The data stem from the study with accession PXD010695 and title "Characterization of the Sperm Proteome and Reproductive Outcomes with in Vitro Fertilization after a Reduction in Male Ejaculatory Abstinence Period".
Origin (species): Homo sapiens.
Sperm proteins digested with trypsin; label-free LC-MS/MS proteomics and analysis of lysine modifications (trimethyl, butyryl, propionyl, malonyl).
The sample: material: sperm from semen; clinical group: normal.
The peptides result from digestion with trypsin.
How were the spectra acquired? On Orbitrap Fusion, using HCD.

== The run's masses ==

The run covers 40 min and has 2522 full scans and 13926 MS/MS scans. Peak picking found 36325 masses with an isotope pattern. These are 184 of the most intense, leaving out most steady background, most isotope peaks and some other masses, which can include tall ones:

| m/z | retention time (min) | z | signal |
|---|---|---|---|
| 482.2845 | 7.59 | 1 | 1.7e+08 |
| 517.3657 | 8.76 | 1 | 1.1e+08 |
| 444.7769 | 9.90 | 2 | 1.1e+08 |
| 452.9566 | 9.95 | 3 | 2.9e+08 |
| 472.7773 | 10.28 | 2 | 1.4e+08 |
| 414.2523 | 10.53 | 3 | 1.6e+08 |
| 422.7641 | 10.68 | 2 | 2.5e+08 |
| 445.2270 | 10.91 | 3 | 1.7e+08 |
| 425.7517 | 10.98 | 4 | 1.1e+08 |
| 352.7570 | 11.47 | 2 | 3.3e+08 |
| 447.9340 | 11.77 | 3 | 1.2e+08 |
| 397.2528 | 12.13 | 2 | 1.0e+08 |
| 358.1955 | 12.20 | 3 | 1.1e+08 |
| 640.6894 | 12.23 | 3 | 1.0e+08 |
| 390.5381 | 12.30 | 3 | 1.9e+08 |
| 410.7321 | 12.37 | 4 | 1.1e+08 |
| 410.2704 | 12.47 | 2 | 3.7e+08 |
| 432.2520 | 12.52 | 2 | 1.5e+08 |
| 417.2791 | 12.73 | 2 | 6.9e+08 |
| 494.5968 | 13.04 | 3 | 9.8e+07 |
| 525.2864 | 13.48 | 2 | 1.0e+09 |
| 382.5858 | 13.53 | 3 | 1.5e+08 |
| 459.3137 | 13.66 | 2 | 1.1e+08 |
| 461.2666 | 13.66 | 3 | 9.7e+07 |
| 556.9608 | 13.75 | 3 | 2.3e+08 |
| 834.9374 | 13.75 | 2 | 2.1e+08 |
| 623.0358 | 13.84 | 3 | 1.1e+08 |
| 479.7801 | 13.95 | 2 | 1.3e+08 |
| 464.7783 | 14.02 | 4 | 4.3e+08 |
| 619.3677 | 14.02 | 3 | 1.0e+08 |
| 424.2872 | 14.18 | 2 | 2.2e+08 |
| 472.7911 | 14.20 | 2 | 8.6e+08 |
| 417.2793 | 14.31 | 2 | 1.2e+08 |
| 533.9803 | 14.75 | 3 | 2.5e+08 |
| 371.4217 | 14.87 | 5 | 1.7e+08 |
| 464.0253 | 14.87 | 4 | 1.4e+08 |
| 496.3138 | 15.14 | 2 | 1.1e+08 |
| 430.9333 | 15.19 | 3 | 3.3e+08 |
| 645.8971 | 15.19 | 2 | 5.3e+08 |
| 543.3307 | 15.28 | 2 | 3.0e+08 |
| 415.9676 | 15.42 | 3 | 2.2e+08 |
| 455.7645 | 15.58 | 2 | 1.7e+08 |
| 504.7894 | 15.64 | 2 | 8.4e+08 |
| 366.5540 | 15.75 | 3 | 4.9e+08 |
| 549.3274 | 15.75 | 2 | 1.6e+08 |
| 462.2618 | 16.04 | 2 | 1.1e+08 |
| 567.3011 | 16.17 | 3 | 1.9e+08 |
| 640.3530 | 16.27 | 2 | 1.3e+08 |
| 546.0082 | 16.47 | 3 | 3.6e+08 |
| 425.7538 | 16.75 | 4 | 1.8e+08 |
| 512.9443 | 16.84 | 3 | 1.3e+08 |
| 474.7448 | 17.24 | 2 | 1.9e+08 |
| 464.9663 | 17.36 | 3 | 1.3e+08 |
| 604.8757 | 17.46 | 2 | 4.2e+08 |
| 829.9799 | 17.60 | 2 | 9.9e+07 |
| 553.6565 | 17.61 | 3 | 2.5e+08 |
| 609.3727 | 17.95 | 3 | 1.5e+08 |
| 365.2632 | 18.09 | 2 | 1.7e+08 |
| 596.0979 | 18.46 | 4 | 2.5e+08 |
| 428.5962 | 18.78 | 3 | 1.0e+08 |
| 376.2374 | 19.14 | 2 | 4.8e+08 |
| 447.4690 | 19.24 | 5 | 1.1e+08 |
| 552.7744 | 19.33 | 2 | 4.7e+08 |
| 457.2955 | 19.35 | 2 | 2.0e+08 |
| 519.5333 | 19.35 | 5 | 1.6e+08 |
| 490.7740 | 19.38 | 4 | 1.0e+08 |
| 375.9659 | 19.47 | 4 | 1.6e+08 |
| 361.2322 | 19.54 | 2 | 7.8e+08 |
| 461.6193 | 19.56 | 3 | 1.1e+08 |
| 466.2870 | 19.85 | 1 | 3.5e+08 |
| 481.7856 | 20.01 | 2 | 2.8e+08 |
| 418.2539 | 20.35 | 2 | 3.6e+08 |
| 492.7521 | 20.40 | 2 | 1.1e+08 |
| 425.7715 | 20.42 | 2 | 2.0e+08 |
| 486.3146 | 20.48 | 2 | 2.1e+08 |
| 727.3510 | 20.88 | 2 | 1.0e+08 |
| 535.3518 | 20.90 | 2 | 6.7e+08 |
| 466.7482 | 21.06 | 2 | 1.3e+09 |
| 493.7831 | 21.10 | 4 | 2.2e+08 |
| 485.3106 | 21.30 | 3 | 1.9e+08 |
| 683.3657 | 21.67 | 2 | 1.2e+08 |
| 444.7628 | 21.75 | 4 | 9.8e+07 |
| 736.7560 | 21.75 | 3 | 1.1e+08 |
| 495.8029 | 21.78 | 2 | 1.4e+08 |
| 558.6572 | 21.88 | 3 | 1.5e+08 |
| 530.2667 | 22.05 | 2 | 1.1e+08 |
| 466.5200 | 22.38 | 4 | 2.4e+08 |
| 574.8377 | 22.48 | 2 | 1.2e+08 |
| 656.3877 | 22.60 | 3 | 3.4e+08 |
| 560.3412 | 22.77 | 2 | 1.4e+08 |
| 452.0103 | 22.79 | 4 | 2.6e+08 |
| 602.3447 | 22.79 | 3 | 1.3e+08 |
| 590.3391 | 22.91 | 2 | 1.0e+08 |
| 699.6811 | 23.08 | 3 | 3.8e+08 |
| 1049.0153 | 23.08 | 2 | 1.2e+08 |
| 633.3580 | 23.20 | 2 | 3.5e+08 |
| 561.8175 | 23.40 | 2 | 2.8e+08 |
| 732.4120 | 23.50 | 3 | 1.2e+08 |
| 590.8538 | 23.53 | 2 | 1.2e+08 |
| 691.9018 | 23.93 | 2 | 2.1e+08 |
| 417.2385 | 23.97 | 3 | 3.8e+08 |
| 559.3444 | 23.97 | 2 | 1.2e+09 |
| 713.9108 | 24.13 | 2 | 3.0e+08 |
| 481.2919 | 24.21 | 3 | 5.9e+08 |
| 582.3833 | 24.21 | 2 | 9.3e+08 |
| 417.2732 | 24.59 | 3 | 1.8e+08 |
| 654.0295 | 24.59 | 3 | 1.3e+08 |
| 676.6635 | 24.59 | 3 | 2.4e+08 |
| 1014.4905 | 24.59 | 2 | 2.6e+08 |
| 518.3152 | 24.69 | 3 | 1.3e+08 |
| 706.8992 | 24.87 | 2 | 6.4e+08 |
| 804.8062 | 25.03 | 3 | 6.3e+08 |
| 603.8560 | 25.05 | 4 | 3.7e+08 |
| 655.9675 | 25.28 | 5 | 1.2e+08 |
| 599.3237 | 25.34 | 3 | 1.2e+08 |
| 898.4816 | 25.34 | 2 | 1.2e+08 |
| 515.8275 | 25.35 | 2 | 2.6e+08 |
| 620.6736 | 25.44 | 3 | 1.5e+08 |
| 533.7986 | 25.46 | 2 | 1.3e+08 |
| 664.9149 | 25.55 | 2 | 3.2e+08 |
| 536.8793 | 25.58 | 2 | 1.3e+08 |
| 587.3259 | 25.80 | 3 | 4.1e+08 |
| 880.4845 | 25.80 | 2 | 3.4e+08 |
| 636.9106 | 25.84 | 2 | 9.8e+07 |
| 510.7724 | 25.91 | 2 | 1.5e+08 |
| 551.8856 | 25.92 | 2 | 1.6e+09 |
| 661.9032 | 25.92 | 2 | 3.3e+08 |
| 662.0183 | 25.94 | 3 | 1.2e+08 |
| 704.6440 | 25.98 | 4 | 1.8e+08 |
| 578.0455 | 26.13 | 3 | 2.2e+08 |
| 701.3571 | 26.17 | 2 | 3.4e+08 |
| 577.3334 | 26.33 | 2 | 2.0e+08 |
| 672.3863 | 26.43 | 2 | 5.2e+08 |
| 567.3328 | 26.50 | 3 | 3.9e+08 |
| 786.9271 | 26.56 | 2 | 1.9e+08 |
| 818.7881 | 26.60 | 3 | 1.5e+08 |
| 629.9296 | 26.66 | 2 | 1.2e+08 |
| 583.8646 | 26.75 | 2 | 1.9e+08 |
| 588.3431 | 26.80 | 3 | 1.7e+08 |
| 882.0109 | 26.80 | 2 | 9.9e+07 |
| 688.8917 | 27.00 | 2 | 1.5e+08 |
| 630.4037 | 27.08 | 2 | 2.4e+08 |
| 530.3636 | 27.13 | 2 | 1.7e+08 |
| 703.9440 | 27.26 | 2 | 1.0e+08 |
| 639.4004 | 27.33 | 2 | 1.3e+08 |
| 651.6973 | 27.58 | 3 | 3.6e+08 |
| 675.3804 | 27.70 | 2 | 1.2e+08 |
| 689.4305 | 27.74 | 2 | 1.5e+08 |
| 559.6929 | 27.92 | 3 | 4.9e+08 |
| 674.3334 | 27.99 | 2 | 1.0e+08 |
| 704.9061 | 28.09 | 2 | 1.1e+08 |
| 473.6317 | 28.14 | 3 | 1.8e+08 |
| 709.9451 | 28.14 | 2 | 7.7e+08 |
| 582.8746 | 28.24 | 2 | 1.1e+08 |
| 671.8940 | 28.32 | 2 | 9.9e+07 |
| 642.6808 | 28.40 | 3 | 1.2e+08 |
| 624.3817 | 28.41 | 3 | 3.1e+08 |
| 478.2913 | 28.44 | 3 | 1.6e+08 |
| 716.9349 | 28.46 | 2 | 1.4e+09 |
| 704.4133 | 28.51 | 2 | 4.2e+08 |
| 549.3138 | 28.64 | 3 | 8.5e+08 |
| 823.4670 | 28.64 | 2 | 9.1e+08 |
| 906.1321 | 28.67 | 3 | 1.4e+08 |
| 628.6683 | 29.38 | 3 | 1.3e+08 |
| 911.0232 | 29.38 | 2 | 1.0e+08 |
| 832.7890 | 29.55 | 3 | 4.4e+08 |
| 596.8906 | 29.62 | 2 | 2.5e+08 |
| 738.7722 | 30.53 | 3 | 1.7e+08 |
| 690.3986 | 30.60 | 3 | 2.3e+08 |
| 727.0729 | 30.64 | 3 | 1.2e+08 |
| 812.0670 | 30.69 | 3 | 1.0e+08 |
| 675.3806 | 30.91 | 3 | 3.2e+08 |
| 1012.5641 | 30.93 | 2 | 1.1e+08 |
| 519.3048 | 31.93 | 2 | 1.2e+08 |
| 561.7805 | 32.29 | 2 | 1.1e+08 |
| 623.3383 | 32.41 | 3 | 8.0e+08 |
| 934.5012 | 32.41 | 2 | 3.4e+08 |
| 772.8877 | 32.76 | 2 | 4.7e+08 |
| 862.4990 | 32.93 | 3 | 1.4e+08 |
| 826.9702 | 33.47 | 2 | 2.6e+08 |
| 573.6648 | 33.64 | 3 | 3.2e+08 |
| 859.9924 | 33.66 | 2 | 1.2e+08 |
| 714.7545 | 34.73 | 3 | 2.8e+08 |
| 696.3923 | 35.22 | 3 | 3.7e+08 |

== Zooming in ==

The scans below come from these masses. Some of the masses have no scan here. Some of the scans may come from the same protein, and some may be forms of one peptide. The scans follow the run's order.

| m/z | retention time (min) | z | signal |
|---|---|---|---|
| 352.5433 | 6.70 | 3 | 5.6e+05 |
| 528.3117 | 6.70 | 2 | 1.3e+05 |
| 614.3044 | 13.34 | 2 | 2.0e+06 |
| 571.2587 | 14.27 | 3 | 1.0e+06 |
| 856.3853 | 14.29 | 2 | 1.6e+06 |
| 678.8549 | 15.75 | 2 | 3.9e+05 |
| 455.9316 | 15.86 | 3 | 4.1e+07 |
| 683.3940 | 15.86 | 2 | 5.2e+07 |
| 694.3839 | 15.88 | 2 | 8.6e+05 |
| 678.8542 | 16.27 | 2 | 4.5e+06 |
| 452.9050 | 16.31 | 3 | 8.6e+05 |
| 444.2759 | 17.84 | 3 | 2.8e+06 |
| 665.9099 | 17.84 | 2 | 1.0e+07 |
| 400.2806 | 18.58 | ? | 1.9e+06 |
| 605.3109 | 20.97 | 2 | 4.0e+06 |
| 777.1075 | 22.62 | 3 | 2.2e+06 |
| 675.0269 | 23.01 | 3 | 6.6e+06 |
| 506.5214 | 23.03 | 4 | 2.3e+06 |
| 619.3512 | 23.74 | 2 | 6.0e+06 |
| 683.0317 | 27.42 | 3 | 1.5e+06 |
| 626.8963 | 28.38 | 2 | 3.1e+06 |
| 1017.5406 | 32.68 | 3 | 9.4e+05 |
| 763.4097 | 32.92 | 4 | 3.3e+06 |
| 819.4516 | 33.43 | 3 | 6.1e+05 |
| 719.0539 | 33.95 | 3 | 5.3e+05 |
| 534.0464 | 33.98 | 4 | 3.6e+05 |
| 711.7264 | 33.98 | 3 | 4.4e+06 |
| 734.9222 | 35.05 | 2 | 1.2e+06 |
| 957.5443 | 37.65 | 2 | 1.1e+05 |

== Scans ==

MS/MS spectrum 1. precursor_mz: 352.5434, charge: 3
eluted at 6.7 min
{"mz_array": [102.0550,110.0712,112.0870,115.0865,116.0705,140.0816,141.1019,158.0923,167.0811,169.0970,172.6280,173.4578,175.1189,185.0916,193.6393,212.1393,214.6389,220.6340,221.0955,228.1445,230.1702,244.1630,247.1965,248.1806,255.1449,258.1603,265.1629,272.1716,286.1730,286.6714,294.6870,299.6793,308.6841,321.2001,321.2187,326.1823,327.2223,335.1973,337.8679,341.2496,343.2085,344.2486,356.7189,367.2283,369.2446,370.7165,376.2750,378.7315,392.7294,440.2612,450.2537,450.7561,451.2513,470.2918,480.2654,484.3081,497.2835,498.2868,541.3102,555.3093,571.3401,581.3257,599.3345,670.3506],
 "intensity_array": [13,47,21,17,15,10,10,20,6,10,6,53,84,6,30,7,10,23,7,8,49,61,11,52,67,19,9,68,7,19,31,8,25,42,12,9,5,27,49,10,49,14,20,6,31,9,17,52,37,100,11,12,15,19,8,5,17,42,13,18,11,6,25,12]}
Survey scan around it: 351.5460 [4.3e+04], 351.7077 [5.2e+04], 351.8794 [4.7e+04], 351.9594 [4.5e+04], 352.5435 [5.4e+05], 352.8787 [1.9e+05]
First choice: [TMT6plex]-RETPAPR, probability 0.99
Protein: Lamin tail domain-containing protein 2 (LMNTD2, Q8IXW0)
Assigned peaks:
175.12 → y1
272.17 → y2
343.21 → y3
440.26 → y4
220.63 → y4++
541.31 → y5
670.35 → y6
193.64 → b1++
258.16 → b2++
308.68 → b3++
392.73 → b5++
158.09 → y1-NH3
255.14 → y2-NH3
326.18 → y3-NH3
498.29 → b2-NH3
599.33 → b3-NH3
299.68 → b3-H2O++
141.10 → internal-PA-CO
169.10 → internal-PA
102.06 → imm(E)
112.09 → imm(R-NH3)
230.17 → cleaved tag

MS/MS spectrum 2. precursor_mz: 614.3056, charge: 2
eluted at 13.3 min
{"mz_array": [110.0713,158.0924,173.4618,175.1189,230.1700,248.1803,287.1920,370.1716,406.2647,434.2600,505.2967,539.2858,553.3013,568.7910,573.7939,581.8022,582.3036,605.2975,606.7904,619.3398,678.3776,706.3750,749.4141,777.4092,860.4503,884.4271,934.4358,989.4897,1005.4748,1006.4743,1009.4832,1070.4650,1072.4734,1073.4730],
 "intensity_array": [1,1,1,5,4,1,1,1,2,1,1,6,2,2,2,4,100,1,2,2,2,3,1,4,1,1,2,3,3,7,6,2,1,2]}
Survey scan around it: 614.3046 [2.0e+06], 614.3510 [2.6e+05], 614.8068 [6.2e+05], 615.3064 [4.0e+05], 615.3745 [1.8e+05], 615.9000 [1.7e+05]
First choice: [TMT6plex]-GFANSAM[Oxidation]ER, probability 0.90
Protein: Fatty acid synthase (FASN, P49327)
Assigned peaks:
175.12 → y1
287.19 → b1
434.26 → b2
505.30 → b3
619.34 → b4
706.38 → b5
777.41 → b6
158.09 → y1-NH3
860.45 → b7-CH4SO
989.49 → b8-CH4SO
406.26 → a2
678.38 → a5
749.41 → a6
582.30 → parent-CH4SO++
605.30 → parent-H2O++
230.17 → cleaved tag

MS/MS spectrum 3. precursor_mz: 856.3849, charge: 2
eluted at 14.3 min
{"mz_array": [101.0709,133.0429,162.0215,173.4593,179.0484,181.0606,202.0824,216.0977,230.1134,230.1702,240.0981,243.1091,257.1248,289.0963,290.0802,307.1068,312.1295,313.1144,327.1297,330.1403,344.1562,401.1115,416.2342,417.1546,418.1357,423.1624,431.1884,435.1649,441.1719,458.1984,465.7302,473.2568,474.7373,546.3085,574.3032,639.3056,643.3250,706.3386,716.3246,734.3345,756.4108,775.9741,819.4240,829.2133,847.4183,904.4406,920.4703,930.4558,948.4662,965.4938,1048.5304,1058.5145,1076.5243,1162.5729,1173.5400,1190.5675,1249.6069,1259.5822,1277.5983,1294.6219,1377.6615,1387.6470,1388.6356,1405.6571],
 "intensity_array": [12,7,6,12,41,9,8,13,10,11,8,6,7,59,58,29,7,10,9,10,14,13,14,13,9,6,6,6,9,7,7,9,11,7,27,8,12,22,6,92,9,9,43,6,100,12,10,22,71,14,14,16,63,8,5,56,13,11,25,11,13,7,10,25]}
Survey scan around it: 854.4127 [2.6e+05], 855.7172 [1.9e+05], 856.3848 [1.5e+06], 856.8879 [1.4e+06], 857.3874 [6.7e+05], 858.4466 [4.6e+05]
First choice: [TMT6plex]-GEGTC[Carbamidomethyl]ITQNSQQC[Carbamidomethyl], probability 0.99
Protein: Acrosomal protein SP-10 (ACRV1, P26436)
Assigned peaks:
179.05 → y1
307.11 → y2
435.16 → y3
416.23 → b2
473.26 → b3
574.30 → b4
734.33 → b5
847.42 → b6
948.47 → b7
1076.52 → b8
1190.57 → b9
1277.60 → b10
1405.66 → b11
289.10 → y2-H2O
290.08 → y2-NH3
417.15 → y3-H2O
418.14 → y3-NH3
716.32 → b5-H2O
930.46 → b7-H2O
1058.51 → b8-H2O
1173.54 → b9-NH3
1259.58 → b10-H2O
1387.65 → b11-H2O
1388.64 → b11-NH3
546.31 → a4
706.34 → a5
819.42 → a6
920.47 → a7
1048.53 → a8
1162.57 → a9
1249.61 → a10
1377.66 → a11
202.08 → internal-NS
216.10 → internal-SQ
230.11 → internal-TQ
243.11 → internal-QN
257.12 → internal-QQ
312.13 → internal-QNS-H2O
330.14 → internal-QNS
344.16 → internal-TQN
431.19 → internal-TQNS
458.20 → internal-QNSQ
101.07 → imm(Q)
133.04 → imm(C(cam))
230.17 → cleaved tag

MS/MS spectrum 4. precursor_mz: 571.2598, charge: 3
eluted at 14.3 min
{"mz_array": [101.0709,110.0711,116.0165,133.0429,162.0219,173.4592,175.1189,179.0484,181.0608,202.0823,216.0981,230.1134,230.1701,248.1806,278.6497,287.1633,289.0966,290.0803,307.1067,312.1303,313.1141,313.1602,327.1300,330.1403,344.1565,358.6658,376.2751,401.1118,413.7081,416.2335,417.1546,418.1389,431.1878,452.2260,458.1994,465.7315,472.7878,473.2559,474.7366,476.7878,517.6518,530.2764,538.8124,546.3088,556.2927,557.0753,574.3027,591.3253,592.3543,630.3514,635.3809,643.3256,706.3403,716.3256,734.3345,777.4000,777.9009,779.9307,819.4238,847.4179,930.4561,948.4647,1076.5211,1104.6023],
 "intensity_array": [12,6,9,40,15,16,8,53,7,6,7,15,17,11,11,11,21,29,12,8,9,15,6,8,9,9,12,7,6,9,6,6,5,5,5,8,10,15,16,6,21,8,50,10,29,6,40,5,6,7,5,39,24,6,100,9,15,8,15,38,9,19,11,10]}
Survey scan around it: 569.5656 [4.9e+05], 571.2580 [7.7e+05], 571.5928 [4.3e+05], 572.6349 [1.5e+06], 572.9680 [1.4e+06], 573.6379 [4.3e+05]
Same neutral mass as scan 3, in a different charge state and at about the same time. The peaks in common include scan 3's b3, b4, b5, b6, b7, b8, y1 and y2.
First choice: [TMT6plex]-GEGTC[Carbamidomethyl]ITQNSQQC[Carbamidomethyl], probability 0.99
Protein: Acrosomal protein SP-10 (ACRV1, P26436)
Assigned peaks:
179.05 → y1
307.11 → y2
416.23 → b2
473.26 → b3
574.30 → b4
734.33 → b5
847.42 → b6
948.46 → b7
1076.52 → b8
289.10 → y2-H2O
290.08 → y2-NH3
417.15 → y3-H2O
418.14 → y3-NH3
556.29 → b4-H2O
716.33 → b5-H2O
930.46 → b7-H2O
546.31 → a4
706.34 → a5
819.42 → a6
312.13 → internal-QNS-H2O
330.14 → internal-QNS
344.16 → internal-TQN
431.19 → internal-TQNS
458.20 → internal-QNSQ
101.07 → imm(Q)
133.04 → imm(C(cam))
230.17 → cleaved tag

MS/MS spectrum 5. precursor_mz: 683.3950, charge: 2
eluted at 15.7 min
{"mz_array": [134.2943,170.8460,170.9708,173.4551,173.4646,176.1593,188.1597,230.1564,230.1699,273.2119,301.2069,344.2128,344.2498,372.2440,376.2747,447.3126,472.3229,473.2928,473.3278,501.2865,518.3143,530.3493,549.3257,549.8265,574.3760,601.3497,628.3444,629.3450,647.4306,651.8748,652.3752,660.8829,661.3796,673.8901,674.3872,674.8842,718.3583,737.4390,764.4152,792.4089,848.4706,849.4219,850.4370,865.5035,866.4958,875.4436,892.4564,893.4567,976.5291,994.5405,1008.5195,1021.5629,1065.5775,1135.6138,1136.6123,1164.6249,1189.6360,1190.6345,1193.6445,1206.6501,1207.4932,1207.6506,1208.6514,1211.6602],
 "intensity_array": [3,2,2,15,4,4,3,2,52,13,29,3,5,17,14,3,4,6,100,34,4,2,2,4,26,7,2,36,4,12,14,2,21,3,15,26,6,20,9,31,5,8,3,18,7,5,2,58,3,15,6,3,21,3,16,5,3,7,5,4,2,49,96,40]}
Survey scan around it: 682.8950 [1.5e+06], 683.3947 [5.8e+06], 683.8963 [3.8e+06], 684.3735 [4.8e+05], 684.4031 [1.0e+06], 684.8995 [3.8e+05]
First choice: [TMT6plex]-AAEQYTPK[TMT6plex], probability 0.99
Protein: Fatty acid synthase (FASN, P49327)
Assigned peaks:
376.27 → y1
473.33 → y2
574.38 → y3
737.44 → y4
865.50 → y5
994.54 → y6
1065.58 → y7
301.21 → b1
372.24 → b2
501.29 → b3
629.35 → b4
792.41 → b5
893.46 → b6
848.47 → y5-NH3
976.53 → y6-H2O
875.44 → b6-H2O
273.21 → a1
344.25 → a2
473.29 → a3
601.35 → a4
764.42 → a5
674.39 → parent-H2O++
674.88 → parent-NH3++
230.17 → cleaved tag

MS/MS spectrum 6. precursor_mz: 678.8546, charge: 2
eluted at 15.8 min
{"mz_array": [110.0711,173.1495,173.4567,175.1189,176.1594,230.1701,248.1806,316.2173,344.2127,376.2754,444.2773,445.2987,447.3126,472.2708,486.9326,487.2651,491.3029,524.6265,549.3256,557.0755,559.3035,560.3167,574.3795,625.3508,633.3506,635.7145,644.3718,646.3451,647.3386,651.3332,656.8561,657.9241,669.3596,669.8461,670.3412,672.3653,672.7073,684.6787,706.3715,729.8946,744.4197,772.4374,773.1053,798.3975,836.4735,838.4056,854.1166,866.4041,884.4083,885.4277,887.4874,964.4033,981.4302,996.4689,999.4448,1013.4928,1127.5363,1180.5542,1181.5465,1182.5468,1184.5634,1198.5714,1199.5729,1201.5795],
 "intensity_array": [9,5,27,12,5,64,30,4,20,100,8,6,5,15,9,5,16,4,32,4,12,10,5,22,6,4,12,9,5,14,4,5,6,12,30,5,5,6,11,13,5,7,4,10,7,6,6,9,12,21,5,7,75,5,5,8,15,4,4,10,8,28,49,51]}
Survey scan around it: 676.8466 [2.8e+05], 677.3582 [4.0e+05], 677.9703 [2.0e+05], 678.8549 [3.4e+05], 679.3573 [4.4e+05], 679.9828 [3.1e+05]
First choice: [TMT6plex]-NQSFC[Carbamidomethyl]N[Deamidated]K[TMT6plex], probability 0.99
Protein: Acrosomal protein SP-10 (ACRV1, P26436)
Assigned peaks:
376.28 → y1
491.30 → y2
651.33 → y3
798.40 → y4
885.43 → y5
1013.49 → y6
344.21 → b1
472.27 → b2
559.30 → b3
706.37 → b4
866.40 → b5
981.43 → b6
996.47 → y6-NH3
964.40 → b6-NH3
316.22 → a1
444.28 → a2
838.41 → a5
669.85 → parent-H2O++
670.34 → parent-NH3++
230.17 → cleaved tag

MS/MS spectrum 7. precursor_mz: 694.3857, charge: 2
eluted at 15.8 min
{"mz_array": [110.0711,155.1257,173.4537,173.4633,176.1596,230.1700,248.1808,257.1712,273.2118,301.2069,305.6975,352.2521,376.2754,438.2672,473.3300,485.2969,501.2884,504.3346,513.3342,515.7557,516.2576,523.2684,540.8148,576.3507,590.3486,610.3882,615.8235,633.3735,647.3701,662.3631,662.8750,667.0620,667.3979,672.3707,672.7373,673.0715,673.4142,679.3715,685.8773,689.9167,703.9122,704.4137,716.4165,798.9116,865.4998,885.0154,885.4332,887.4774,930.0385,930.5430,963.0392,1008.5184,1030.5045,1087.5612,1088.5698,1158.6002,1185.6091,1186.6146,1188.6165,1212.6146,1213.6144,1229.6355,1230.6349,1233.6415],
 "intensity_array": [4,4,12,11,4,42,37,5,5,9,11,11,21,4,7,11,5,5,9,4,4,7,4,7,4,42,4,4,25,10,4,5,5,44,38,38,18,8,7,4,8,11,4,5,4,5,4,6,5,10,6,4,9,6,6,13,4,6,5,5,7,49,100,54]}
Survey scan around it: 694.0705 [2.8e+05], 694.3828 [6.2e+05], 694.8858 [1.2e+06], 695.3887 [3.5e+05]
First choice: unidentified

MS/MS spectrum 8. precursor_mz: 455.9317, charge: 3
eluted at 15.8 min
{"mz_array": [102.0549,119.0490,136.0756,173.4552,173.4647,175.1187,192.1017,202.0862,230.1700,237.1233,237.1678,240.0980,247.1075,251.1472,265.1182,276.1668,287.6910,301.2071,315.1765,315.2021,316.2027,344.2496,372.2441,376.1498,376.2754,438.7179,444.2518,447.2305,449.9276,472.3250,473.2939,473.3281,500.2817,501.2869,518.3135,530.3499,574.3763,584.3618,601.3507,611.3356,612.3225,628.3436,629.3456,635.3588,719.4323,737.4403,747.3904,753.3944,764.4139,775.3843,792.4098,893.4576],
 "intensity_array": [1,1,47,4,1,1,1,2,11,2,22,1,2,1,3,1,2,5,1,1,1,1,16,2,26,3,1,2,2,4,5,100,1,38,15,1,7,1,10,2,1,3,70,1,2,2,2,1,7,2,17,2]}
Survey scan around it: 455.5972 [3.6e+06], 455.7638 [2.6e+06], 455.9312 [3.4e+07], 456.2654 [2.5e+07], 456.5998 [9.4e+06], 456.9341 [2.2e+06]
Same neutral mass as scan 5, in a different charge state and at about the same time. The peaks in common include that scan's b3, b4, b5, b6, y1, y2, y3 and y4.
First choice: [TMT6plex]-AAEQYTPK[TMT6plex], probability 0.99
Protein: Fatty acid synthase (FASN, P49327)
Assigned peaks:
376.28 → y1
473.33 → y2
237.17 → y2++
574.38 → y3
287.69 → y3++
737.44 → y4
301.21 → b1
372.24 → b2
501.29 → b3
629.35 → b4
792.41 → b5
893.46 → b6
719.43 → y4-H2O
611.34 → b4-H2O
612.32 → b4-NH3
775.38 → b5-NH3
344.25 → a2
473.29 → a3
601.35 → a4
764.41 → a5
449.93 → parent-H2O+++
237.12 → internal-YT-CO
247.11 → internal-YT-H2O
265.12 → internal-YT
102.05 → imm(E)
136.08 → imm(Y)
230.17 → cleaved tag

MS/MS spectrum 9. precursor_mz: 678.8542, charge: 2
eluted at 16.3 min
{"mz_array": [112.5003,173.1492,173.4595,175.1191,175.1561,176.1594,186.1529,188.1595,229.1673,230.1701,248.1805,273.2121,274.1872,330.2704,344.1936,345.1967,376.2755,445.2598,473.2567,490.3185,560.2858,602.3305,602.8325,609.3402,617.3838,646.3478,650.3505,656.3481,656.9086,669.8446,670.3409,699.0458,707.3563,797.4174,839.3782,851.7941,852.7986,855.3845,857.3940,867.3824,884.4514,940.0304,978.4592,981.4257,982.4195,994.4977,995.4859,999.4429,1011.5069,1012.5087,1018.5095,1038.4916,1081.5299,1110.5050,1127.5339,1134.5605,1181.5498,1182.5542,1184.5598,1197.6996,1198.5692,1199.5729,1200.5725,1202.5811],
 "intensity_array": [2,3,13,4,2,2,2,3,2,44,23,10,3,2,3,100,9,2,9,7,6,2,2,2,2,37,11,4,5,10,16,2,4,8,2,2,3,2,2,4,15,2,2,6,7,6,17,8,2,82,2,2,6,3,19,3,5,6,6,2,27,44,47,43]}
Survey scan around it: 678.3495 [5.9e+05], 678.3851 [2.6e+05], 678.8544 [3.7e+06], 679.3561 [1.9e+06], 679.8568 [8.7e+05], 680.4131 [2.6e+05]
First choice: [TMT6plex]-N[Deamidated]QSFC[Carbamidomethyl]NK[TMT6plex], probability 0.99
Protein: Acrosomal protein SP-10 (ACRV1, P26436)
Assigned peaks:
376.28 → y1
490.32 → y2
650.35 → y3
797.42 → y4
884.45 → y5
1012.51 → y6
345.20 → b1
473.26 → b2
560.29 → b3
707.36 → b4
867.38 → b5
981.43 → b6
994.50 → y6-H2O
995.49 → y6-NH3
445.26 → a2
669.84 → parent-H2O++
670.34 → parent-NH3++
230.17 → cleaved tag

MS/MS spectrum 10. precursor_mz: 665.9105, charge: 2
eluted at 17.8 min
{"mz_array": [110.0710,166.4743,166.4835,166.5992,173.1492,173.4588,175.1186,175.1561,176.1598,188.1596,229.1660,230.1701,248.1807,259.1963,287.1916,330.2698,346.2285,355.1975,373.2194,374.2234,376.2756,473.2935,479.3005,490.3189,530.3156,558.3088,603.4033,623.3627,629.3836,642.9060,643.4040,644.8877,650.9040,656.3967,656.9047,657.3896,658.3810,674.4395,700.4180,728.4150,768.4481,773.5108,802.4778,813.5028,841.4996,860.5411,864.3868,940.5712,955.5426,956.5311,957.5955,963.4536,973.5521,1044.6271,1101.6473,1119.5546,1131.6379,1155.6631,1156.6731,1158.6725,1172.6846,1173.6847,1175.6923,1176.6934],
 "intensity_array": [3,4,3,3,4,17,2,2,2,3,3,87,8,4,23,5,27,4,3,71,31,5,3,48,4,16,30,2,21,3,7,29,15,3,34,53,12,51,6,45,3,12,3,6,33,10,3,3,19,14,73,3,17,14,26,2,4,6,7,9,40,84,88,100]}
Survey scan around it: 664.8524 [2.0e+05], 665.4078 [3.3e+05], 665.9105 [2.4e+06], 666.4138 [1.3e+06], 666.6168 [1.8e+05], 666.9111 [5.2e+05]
First choice: [TMT6plex]-GSPSVAINK[TMT6plex], probability 0.99
Protein: Testis-specific serine/threonine-protein kinase 1 (TSSK1B, Q9BXA7)
Assigned peaks:
376.28 → y1
490.32 → y2
603.40 → y3
674.44 → y4
773.51 → y5
860.54 → y6
957.60 → y7
479.30 → y7++
1044.63 → y8
287.19 → b1
374.22 → b2
558.31 → b4
728.42 → b6
841.50 → b7
955.54 → b8
473.29 → y2-NH3
940.57 → y7-NH3
259.20 → a1
346.23 → a2
530.32 → a4
700.42 → a6
813.50 → a7
656.90 → parent-H2O++
355.20 → internal-PSVA
230.17 → cleaved tag

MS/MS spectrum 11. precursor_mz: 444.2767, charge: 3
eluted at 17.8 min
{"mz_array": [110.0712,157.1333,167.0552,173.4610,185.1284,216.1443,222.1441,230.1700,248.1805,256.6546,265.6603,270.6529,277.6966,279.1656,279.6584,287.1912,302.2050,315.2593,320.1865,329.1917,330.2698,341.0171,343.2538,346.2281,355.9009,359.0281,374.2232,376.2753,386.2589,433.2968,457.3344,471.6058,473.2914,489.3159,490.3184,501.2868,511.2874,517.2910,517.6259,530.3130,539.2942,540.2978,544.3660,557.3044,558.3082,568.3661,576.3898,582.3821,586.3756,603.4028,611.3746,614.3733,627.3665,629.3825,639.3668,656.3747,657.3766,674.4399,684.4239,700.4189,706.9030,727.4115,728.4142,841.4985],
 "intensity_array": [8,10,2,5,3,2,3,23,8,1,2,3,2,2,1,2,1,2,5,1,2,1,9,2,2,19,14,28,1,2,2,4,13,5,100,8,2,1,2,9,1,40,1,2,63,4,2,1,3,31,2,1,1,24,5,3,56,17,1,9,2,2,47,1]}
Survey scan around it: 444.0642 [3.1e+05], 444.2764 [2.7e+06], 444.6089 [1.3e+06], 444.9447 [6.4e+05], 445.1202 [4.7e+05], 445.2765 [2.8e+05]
The same neutral mass as scan 10, in a different charge state and at about the same time. Shared peaks include scan 10's b2, b4, b6, b7, y1, y2, y3 and y4.
First choice: [TMT6plex]-GSPSVAINK[TMT6plex], probability 0.99
Protein: Testis-specific serine/threonine-protein kinase 1 (TSSK1B, Q9BXA7)
Assigned peaks:
376.28 → y1
490.32 → y2
603.40 → y3
302.21 → y3++
674.44 → y4
287.19 → b1
374.22 → b2
558.31 → b4
657.38 → b5
728.41 → b6
841.50 → b7
473.29 → y2-NH3
586.38 → y3-NH3
540.30 → b4-H2O
639.37 → b5-H2O
346.23 → a2
530.31 → a4
629.38 → a5
700.42 → a6
157.13 → internal-AI-CO
185.13 → internal-AI
230.17 → cleaved tag

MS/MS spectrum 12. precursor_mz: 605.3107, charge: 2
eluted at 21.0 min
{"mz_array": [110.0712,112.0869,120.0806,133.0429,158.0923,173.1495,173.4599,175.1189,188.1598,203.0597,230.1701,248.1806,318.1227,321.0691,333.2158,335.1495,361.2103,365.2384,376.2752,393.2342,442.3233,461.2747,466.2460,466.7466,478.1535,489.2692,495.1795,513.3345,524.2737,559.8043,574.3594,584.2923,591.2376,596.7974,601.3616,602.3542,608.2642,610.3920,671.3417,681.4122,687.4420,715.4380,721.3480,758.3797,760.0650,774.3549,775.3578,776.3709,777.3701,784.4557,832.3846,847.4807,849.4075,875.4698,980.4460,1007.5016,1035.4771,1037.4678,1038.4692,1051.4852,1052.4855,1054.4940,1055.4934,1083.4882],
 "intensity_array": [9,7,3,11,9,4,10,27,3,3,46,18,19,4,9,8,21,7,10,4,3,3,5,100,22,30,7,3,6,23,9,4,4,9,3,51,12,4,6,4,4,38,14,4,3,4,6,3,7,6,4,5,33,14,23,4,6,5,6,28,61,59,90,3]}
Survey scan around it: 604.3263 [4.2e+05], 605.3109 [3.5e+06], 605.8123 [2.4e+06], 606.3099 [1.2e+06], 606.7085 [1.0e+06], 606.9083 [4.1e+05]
First choice: [TMT6plex]-MQIIC[Carbamidomethyl]C[Carbamidomethyl]R, probability 0.99
Protein: Acrosomal protein SP-10 (ACRV1, P26436)
Assigned peaks:
175.12 → y1
335.15 → y2
495.18 → y3
608.26 → y4
721.35 → y5
849.41 → y6
361.21 → b1
489.27 → b2
602.35 → b3
715.44 → b4
875.47 → b5
158.09 → y1-NH3
318.12 → y2-NH3
478.15 → y3-NH3
591.24 → y4-NH3
832.38 → y6-NH3
333.22 → a1
461.27 → a2
574.36 → a3
687.44 → a4
596.80 → parent-NH3++
112.09 → imm(R-NH3)
133.04 → imm(C(cam))
230.17 → cleaved tag

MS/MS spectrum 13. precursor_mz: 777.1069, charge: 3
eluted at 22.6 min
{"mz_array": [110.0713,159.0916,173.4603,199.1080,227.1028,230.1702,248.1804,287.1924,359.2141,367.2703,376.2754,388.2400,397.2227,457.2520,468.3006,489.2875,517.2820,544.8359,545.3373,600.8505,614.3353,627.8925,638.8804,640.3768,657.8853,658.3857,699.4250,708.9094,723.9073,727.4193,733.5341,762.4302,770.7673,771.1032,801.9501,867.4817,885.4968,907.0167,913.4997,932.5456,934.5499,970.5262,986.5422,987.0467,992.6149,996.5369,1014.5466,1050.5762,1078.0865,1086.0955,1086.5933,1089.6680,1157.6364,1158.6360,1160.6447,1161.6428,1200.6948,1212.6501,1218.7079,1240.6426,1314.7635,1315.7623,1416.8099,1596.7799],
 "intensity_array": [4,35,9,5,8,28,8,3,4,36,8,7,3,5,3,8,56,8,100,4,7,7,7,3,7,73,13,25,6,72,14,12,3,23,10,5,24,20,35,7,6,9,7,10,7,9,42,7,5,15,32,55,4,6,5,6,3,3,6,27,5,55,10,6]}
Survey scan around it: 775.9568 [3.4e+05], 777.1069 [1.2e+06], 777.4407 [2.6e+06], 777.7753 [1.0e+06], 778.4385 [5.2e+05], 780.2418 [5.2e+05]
First choice: [TMT6plex]-GTEPLWTPEPGSDK[TMT6plex]K[TMT6plex], probability 0.99
Protein: Testis-specific serine/threonine-protein kinase 1 (TSSK1B, Q9BXA7)
Assigned peaks:
376.28 → y1
733.53 → y2
367.27 → y2++
468.30 → y4++
992.61 → y5
1089.67 → y6
545.34 → y6++
1218.71 → y7
1315.76 → y8
658.39 → y8++
1416.81 → y9
708.91 → y9++
801.95 → y10++
907.02 → y12++
287.19 → b1
388.24 → b2
517.28 → b3
614.34 → b4
727.42 → b5
913.50 → b6
1014.55 → b7
1240.64 → b9
1596.78 → b13
1200.69 → y7-H2O
600.85 → y7-H2O++
996.54 → b7-H2O
489.29 → a3
699.43 → a5
1212.65 → a9
771.10 → parent-H2O+++
199.11 → internal-TP
227.10 → internal-EP
397.22 → internal-PLW
159.09 → imm(W)
230.17 → cleaved tag

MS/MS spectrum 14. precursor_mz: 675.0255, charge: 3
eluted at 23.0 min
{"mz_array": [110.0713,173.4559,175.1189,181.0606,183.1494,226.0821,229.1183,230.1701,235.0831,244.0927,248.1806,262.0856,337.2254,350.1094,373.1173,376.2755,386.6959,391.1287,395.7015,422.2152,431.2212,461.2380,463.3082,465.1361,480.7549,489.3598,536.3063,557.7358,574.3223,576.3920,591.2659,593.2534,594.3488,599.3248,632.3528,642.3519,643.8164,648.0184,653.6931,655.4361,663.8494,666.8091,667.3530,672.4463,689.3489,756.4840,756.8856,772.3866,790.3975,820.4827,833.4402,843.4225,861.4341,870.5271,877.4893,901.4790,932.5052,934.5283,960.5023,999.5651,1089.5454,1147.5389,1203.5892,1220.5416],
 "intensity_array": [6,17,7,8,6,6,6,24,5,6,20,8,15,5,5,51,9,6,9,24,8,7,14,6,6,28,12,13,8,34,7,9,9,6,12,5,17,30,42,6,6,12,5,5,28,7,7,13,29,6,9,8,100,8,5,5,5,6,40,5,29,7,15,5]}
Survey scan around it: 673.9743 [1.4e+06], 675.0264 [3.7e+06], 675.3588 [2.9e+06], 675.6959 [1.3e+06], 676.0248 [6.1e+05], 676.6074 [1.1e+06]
First choice: [TMT6plex]-AC[Carbamidomethyl]LDTAVENM[Oxidation]PSLK[TMT6plex], probability 0.99
Protein: Fatty acid synthase (FASN, P49327)
Assigned peaks:
376.28 → y1
489.36 → y2
576.39 → y3
337.23 → y4++
820.48 → y5
934.53 → y6
461.24 → b2
574.32 → b3
689.35 → b4
790.40 → b5
861.43 → b6
960.50 → b7
1089.55 → b8
1203.59 → b9
655.44 → y4-H2O
756.48 → y5-CH4SO
870.53 → y6-CH4SO
999.57 → y7-CH4SO
772.39 → b5-H2O
843.42 → b6-H2O
833.44 → a6
932.51 → a7
653.69 → parent-CH4SO+++
226.08 → internal-EN-H2O
229.12 → internal-LD
244.09 → internal-EN
262.09 → internal-NM[Oxidation]
373.12 → internal-ENM[Oxidation]-H2O
391.13 → internal-ENM[Oxidation]
230.17 → cleaved tag

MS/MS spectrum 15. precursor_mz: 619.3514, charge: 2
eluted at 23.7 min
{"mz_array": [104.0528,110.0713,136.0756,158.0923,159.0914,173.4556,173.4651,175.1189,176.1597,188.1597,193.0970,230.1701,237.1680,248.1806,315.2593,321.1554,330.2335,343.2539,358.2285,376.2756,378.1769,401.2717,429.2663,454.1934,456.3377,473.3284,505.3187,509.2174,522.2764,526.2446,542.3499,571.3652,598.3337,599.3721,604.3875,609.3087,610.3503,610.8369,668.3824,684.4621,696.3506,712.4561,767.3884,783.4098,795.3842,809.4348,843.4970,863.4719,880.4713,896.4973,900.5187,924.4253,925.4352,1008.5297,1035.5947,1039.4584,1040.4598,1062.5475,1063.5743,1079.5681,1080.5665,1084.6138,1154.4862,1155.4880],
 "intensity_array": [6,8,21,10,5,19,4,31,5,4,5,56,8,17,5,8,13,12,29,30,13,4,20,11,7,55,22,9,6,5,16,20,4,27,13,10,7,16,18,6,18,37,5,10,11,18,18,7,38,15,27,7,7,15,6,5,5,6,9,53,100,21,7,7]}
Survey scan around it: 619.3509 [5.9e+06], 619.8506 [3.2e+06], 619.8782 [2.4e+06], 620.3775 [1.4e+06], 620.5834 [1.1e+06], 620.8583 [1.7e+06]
First choice: [TMT6plex]-QAIGLMGYR, probability 0.99
Protein: Grancalcin (GCA, P28676)
Assigned peaks:
175.12 → y1
526.24 → y4
696.35 → y6
809.43 → y7
880.47 → y8
358.23 → b1
429.27 → b2
542.35 → b3
599.37 → b4
712.46 → b5
843.50 → b6
900.52 → b7
1063.57 → b8
158.09 → y1-NH3
321.16 → y2-NH3
378.18 → y3-NH3
509.22 → y4-NH3
330.23 → a1
401.27 → a2
684.46 → a5
610.35 → parent-H2O++
610.84 → parent-NH3++
104.05 → imm(M)
136.08 → imm(Y)
230.17 → cleaved tag

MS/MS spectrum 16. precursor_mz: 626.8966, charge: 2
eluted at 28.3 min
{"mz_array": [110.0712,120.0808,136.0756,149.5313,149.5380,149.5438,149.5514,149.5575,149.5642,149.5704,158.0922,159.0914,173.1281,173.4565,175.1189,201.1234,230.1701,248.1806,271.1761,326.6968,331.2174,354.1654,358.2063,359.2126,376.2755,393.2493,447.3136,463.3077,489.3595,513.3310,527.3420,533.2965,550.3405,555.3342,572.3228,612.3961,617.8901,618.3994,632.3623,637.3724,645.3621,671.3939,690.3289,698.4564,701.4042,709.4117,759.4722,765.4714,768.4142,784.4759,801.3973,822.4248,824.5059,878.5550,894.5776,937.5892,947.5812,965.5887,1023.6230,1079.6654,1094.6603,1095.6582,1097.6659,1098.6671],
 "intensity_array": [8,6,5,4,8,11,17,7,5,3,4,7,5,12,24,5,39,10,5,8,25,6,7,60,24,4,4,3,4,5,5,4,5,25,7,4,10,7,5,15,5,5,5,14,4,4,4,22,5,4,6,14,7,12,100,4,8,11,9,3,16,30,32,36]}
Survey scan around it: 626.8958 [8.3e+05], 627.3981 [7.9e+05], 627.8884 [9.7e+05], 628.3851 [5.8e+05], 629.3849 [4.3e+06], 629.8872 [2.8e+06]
First choice: [TMT6plex]-EPVPLLSIR, probability 0.99
Protein: Lamin tail domain-containing protein 2 (LMNTD2, Q8IXW0)
Assigned peaks:
175.12 → y1
698.46 → y6
894.58 → y8
359.21 → b1
555.33 → b3
765.47 → b5
878.56 → b6
965.59 → b7
158.09 → y1-NH3
271.18 → y2-NH3
358.21 → y3-NH3
947.58 → b7-H2O
331.22 → a1
527.34 → a3
937.59 → a7
617.89 → parent-H2O++
173.13 → internal-LS-CO
201.12 → internal-LS
230.17 → cleaved tag

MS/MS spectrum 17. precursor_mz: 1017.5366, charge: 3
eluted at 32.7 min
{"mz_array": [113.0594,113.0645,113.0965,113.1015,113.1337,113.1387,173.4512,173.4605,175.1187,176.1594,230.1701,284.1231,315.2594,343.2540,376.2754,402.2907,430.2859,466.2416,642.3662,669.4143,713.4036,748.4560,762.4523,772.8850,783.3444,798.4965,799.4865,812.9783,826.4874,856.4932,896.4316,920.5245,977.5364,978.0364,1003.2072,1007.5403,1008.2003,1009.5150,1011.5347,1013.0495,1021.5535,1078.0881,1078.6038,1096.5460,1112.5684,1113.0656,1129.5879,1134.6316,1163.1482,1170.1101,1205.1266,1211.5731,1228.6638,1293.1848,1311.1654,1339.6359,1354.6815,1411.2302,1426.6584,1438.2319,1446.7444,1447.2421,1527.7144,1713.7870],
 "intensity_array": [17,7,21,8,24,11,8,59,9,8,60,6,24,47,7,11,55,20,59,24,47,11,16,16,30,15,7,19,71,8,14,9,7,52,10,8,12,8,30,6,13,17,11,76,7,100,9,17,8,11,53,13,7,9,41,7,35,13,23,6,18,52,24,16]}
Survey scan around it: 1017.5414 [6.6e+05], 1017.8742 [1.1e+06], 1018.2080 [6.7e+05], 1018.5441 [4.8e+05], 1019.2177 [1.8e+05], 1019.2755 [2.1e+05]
First choice: [TMT6plex]-LSPDAIPGK[TMT6plex]WTSQDSLLGMEFSGR, probability 0.99
Protein: Fatty acid synthase (FASN, P49327)
Assigned peaks:
175.12 → y1
466.24 → y4
783.34 → y7
896.43 → y8
1009.52 → y9
1096.55 → y10
1211.57 → y11
1339.64 → y12
1426.66 → y13
1527.71 → y14
1713.79 → y15
1113.07 → y18++
1205.13 → y20++
1311.17 → y22++
1354.68 → y23++
343.25 → b1
430.29 → b2
642.37 → b4
713.40 → b5
826.49 → b6
669.41 → b9++
762.45 → b10++
812.98 → b11++
856.49 → b12++
920.52 → b13++
978.04 → b14++
1021.55 → b15++
1078.09 → b16++
1134.63 → b17++
1163.15 → b18++
1228.66 → b19++
1293.18 → b20++
315.26 → a1
402.29 → a2
798.50 → a6
1011.53 → parent-H2O+++
284.12 → internal-PDA
230.17 → cleaved tag

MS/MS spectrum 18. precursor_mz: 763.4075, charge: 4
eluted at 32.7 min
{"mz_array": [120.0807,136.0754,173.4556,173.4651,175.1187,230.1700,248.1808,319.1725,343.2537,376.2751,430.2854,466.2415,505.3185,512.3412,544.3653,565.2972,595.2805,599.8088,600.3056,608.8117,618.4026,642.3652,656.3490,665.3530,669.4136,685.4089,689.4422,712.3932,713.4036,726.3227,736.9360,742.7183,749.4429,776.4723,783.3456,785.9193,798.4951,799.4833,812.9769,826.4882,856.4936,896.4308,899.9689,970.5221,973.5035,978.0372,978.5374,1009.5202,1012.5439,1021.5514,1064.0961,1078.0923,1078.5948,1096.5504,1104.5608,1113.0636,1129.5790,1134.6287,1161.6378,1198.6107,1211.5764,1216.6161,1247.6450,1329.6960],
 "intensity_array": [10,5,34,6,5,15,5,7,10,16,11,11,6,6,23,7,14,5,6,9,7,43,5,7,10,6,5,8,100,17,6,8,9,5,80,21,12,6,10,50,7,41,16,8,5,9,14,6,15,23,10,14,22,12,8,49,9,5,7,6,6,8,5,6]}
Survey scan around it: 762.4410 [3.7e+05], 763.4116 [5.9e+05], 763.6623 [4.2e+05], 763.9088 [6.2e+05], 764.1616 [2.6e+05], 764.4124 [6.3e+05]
Same neutral mass as scan 17, at another charge and at about the same time. Recurring here: scan 17's y1, y4, y7, y8, y9, y10, y11 and y18++.
First choice: [TMT6plex]-LSPDAIPGK[TMT6plex]WTSQDSLLGMEFSGR, probability 0.99
Protein: Fatty acid synthase (FASN, P49327)
Assigned peaks:
175.12 → y1
319.17 → y3
466.24 → y4
595.28 → y5
726.32 → y6
783.35 → y7
896.43 → y8
1009.52 → y9
1096.55 → y10
1211.58 → y11
1113.06 → y18++
343.25 → b1
430.29 → b2
642.37 → b4
713.40 → b5
826.49 → b6
669.41 → b9++
812.98 → b11++
856.49 → b12++
978.04 → b14++
1021.55 → b15++
1078.09 → b16++
1134.63 → b17++
1104.56 → y18-NH3++
1012.54 → b15-H2O++
685.41 → a5
798.50 → a6
512.34 → internal-PGK[TMT6plex]
120.08 → imm(F)
230.17 → cleaved tag
978.54 → b14++ isotope
1078.59 → b16++ isotope

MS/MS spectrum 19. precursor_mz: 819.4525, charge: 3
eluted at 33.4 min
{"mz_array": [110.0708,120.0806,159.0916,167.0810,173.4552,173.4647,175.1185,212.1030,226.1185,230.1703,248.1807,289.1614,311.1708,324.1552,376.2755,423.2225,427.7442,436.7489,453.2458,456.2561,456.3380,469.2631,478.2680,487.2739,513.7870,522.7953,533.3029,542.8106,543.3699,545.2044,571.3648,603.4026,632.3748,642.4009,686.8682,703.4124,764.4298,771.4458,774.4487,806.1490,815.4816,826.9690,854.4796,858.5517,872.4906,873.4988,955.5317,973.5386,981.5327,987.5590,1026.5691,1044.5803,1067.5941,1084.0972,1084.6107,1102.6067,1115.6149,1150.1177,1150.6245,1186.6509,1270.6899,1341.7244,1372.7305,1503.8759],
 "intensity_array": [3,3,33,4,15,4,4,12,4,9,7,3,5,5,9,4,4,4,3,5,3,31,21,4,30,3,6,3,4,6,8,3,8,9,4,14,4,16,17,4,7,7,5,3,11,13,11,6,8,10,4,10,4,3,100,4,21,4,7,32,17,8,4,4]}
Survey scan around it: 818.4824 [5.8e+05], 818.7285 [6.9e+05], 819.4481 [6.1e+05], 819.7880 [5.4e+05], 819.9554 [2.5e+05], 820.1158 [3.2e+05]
First choice: [TMT6plex]-LIDAETTAAAWPNVAAVSITGR, probability 0.99
Protein: Triokinase/FMN cyclase (TKFC, Q3LXA3)
Assigned peaks:
175.12 → y1
533.30 → y5
632.37 → y6
703.41 → y7
774.45 → y8
987.56 → y10
1084.61 → y11
542.81 → y11++
1270.69 → y12
1341.72 → y13
456.34 → b2
571.36 → b3
642.40 → b4
771.45 → b5
872.49 → b6
973.54 → b7
1044.58 → b8
1115.61 → b9
1186.65 → b10
1372.73 → b11
1067.59 → y11-NH3
854.48 → b6-H2O
955.53 → b7-H2O
1026.57 → b8-H2O
543.37 → a3
212.10 → internal-PN
311.17 → internal-PNV
453.25 → internal-PNVAA
159.09 → imm(W)
230.17 → cleaved tag

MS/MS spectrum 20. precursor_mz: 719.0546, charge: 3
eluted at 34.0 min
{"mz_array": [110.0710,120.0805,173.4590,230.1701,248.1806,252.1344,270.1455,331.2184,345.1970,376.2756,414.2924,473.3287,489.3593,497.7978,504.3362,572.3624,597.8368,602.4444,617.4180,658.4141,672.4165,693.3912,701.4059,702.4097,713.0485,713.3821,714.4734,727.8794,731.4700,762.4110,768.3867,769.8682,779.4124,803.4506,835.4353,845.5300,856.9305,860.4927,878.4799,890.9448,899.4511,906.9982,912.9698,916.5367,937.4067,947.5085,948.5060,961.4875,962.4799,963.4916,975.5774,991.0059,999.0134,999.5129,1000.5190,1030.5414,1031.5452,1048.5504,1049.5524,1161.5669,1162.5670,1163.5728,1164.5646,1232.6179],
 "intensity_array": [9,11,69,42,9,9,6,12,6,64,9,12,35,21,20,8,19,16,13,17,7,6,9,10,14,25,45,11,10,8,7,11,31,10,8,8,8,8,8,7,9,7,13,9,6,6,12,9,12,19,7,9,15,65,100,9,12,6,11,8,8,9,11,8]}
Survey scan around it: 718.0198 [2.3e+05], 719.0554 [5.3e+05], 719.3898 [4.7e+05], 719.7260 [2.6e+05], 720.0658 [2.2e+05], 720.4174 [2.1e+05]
First choice: unknown

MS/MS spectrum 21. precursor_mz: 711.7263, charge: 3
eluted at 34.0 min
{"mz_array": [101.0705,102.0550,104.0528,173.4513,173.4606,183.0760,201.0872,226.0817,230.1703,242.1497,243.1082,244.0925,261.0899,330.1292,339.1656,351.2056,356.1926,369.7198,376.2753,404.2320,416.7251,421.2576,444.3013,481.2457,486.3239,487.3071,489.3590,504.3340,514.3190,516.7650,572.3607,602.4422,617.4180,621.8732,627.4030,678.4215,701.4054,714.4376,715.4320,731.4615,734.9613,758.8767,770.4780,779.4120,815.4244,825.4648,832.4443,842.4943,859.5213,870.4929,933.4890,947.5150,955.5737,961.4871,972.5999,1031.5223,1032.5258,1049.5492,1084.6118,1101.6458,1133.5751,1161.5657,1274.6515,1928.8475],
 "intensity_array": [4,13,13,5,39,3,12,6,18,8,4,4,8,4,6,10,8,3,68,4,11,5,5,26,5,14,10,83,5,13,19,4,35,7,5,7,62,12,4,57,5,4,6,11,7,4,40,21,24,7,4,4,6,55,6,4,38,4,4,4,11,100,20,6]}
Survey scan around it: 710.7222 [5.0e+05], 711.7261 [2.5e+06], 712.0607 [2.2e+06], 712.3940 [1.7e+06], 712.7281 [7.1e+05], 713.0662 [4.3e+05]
First choice: [TMT6plex]-TLQEMEAELQNLQK[TMT6plex], probability 0.99
Protein: Lamin tail domain-containing protein 2 (LMNTD2, Q8IXW0)
Assigned peaks:
376.28 → y1
504.33 → y2
617.42 → y3
731.46 → y4
859.52 → y5
972.60 → y6
1101.65 → y7
444.30 → b2
572.36 → b3
701.41 → b4
832.44 → b5
961.49 → b6
1032.53 → b7
1161.57 → b8
1274.65 → b9
486.32 → y2-H2O
487.31 → y2-NH3
714.44 → y4-NH3
842.49 → y5-NH3
955.57 → y6-NH3
1084.61 → y7-NH3
815.42 → b5-NH3
933.49 → a6
1133.58 → a8
183.08 → internal-EA-H2O
201.09 → internal-EA
242.15 → internal-LQ
243.11 → internal-QN
261.09 → internal-EM
330.13 → internal-EAE
356.19 → internal-LQN
101.07 → imm(Q)
102.06 → imm(E)
104.05 → imm(M)
230.17 → cleaved tag

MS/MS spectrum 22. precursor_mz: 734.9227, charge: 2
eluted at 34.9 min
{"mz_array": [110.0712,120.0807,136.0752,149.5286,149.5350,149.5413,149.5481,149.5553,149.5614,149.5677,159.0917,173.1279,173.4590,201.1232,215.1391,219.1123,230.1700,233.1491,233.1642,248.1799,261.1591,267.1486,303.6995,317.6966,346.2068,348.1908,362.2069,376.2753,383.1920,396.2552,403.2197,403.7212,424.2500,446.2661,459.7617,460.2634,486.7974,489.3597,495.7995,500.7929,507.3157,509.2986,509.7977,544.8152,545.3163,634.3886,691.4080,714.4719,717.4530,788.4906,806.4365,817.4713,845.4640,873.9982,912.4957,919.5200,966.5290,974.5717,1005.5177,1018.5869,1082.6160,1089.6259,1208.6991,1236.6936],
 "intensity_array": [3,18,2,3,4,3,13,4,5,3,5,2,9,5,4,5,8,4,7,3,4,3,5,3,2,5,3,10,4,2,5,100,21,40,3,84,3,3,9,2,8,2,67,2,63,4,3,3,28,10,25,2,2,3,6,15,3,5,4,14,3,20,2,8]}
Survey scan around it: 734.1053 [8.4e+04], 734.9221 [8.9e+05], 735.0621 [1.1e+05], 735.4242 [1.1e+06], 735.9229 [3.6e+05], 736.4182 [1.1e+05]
First choice: [TMT6plex]-GHPLGDIVAFLT, probability 0.99
Protein: Fatty acid synthase (FASN, P49327)
Assigned peaks:
233.15 → y2
424.25 → b2
634.39 → b4
691.41 → b5
806.44 → b6
403.72 → b6++
919.52 → b7
460.26 → b7++
1018.59 → b8
509.80 → b8++
1089.63 → b9
545.32 → b9++
1236.69 → b10
215.14 → y2-H2O
362.21 → y3-H2O
500.79 → b8-H2O++
396.26 → a2
1208.70 → a10
219.11 → internal-AF
233.16 → internal-FL-CO
261.16 → internal-FL
383.19 → internal-PLGD
110.07 → imm(H)
120.08 → imm(F)
230.17 → cleaved tag

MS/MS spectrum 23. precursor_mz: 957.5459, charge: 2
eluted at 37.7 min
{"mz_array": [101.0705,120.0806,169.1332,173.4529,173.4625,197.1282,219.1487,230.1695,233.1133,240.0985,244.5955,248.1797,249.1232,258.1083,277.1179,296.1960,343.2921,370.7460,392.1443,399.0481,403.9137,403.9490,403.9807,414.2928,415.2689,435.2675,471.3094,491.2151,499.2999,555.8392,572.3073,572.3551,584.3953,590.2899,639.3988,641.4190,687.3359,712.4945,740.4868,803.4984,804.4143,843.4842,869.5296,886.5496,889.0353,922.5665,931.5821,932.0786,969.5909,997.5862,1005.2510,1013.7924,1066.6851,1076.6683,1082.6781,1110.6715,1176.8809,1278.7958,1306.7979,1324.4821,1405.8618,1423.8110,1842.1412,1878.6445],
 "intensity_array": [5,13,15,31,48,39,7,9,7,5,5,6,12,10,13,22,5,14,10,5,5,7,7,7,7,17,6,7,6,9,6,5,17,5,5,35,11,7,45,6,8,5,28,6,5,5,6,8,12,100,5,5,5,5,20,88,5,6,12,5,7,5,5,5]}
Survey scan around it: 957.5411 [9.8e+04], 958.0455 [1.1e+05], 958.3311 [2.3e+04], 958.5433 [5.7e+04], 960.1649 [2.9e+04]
First choice: [TMT6plex]-ALGLGVEQLPVVFEDV, probability 0.99
Protein: Fatty acid synthase (FASN, P49327)
Assigned peaks:
233.11 → y2
804.41 → y7
414.29 → b2
471.31 → b3
584.40 → b4
641.42 → b5
740.49 → b6
869.53 → b7
997.59 → b8
1110.67 → b9
1306.80 → b11
1405.86 → b12
491.22 → y4-H2O
712.49 → a6
969.59 → a8
1082.68 → a9
1278.80 → a11
169.13 → internal-PV-CO
197.13 → internal-PV
240.10 → internal-EQ-H2O
249.12 → internal-FE-CO
258.11 → internal-EQ
277.12 → internal-FE
296.20 → internal-PVV
392.14 → internal-FED
572.31 → internal-PVVFE
687.34 → internal-PVVFED
101.07 → imm(Q)
120.08 → imm(F)
230.17 → cleaved tag

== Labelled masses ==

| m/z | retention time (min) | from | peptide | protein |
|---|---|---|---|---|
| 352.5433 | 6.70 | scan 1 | [TMT6plex]-RETPAPR | LMNTD2 |
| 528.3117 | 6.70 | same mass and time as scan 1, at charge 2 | [TMT6plex]-RETPAPR | LMNTD2 |
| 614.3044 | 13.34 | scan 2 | [TMT6plex]-GFANSAM[Oxidation]ER | FASN |
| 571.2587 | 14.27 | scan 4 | [TMT6plex]-GEGTC[Carbamidomethyl]ITQNSQQC[Carbamidomethyl] | ACRV1 |
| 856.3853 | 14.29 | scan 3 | [TMT6plex]-GEGTC[Carbamidomethyl]ITQNSQQC[Carbamidomethyl] | ACRV1 |
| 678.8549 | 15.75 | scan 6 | [TMT6plex]-NQSFC[Carbamidomethyl]N[Deamidated]K[TMT6plex] | ACRV1 |
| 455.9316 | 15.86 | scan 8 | [TMT6plex]-AAEQYTPK[TMT6plex] | FASN |
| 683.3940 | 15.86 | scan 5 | [TMT6plex]-AAEQYTPK[TMT6plex] | FASN |
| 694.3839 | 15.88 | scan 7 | unlabelled | - |
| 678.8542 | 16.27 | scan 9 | [TMT6plex]-N[Deamidated]QSFC[Carbamidomethyl]NK[TMT6plex] | ACRV1 |
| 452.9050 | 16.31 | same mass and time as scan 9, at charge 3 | [TMT6plex]-N[Deamidated]QSFC[Carbamidomethyl]NK[TMT6plex] | ACRV1 |
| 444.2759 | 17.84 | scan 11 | [TMT6plex]-GSPSVAINK[TMT6plex] | TSSK1B |
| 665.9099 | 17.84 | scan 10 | [TMT6plex]-GSPSVAINK[TMT6plex] | TSSK1B |
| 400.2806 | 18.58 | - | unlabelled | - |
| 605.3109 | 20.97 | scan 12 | [TMT6plex]-MQIIC[Carbamidomethyl]C[Carbamidomethyl]R | ACRV1 |
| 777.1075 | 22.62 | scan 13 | [TMT6plex]-GTEPLWTPEPGSDK[TMT6plex]K[TMT6plex] | TSSK1B |
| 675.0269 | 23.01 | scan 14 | [TMT6plex]-AC[Carbamidomethyl]LDTAVENM[Oxidation]PSLK[TMT6plex] | FASN |
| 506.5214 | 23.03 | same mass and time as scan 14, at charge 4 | [TMT6plex]-AC[Carbamidomethyl]LDTAVENM[Oxidation]PSLK[TMT6plex] | FASN |
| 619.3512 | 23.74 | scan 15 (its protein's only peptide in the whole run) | [TMT6plex]-QAIGLMGYR | GCA (rests on one peptide) |
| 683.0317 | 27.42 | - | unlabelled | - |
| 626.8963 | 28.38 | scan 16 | [TMT6plex]-EPVPLLSIR | LMNTD2 |
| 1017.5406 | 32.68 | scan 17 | [TMT6plex]-LSPDAIPGK[TMT6plex]WTSQDSLLGMEFSGR | FASN |
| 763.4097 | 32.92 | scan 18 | [TMT6plex]-LSPDAIPGK[TMT6plex]WTSQDSLLGMEFSGR | FASN |
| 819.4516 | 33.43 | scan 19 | [TMT6plex]-LIDAETTAAAWPNVAAVSITGR | TKFC |
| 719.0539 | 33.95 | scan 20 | unlabelled | - |
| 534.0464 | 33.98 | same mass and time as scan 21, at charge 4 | [TMT6plex]-TLQEMEAELQNLQK[TMT6plex] | LMNTD2 |
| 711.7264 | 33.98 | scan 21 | [TMT6plex]-TLQEMEAELQNLQK[TMT6plex] | LMNTD2 |
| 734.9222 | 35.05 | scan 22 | [TMT6plex]-GHPLGDIVAFLT | FASN |
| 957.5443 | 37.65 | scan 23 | [TMT6plex]-ALGLGVEQLPVVFEDV | FASN |

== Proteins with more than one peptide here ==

- Scans 1, 16 and 21: 3 peptides of Lamin tail domain-containing protein 2 (LMNTD2, Q8IXW0). These scans cover residues 148-161, 439-447 and 469-475 of its 634 residues.
- Scans 2, 5, 8, 14, 17, 18, 22 and 23: 6 peptides of Fatty acid synthase (FASN, P49327). These scans cover residues 902-917, 1226-1239, 1350-1361, 1583-1606, 2035-2043 and 2429-2436 of its 2511 residues.
- Scans 3, 4, 6, 9 and 12: 3 peptides of Acrosomal protein SP-10 (ACRV1, P26436). These scans cover residues 205-217 and 251-264 of its 265 residues.
- Scans 10, 11 and 13: 2 peptides of Testis-specific serine/threonine-protein kinase 1 (TSSK1B, Q9BXA7). These scans cover residues 278-286 and 293-307 of its 367 residues.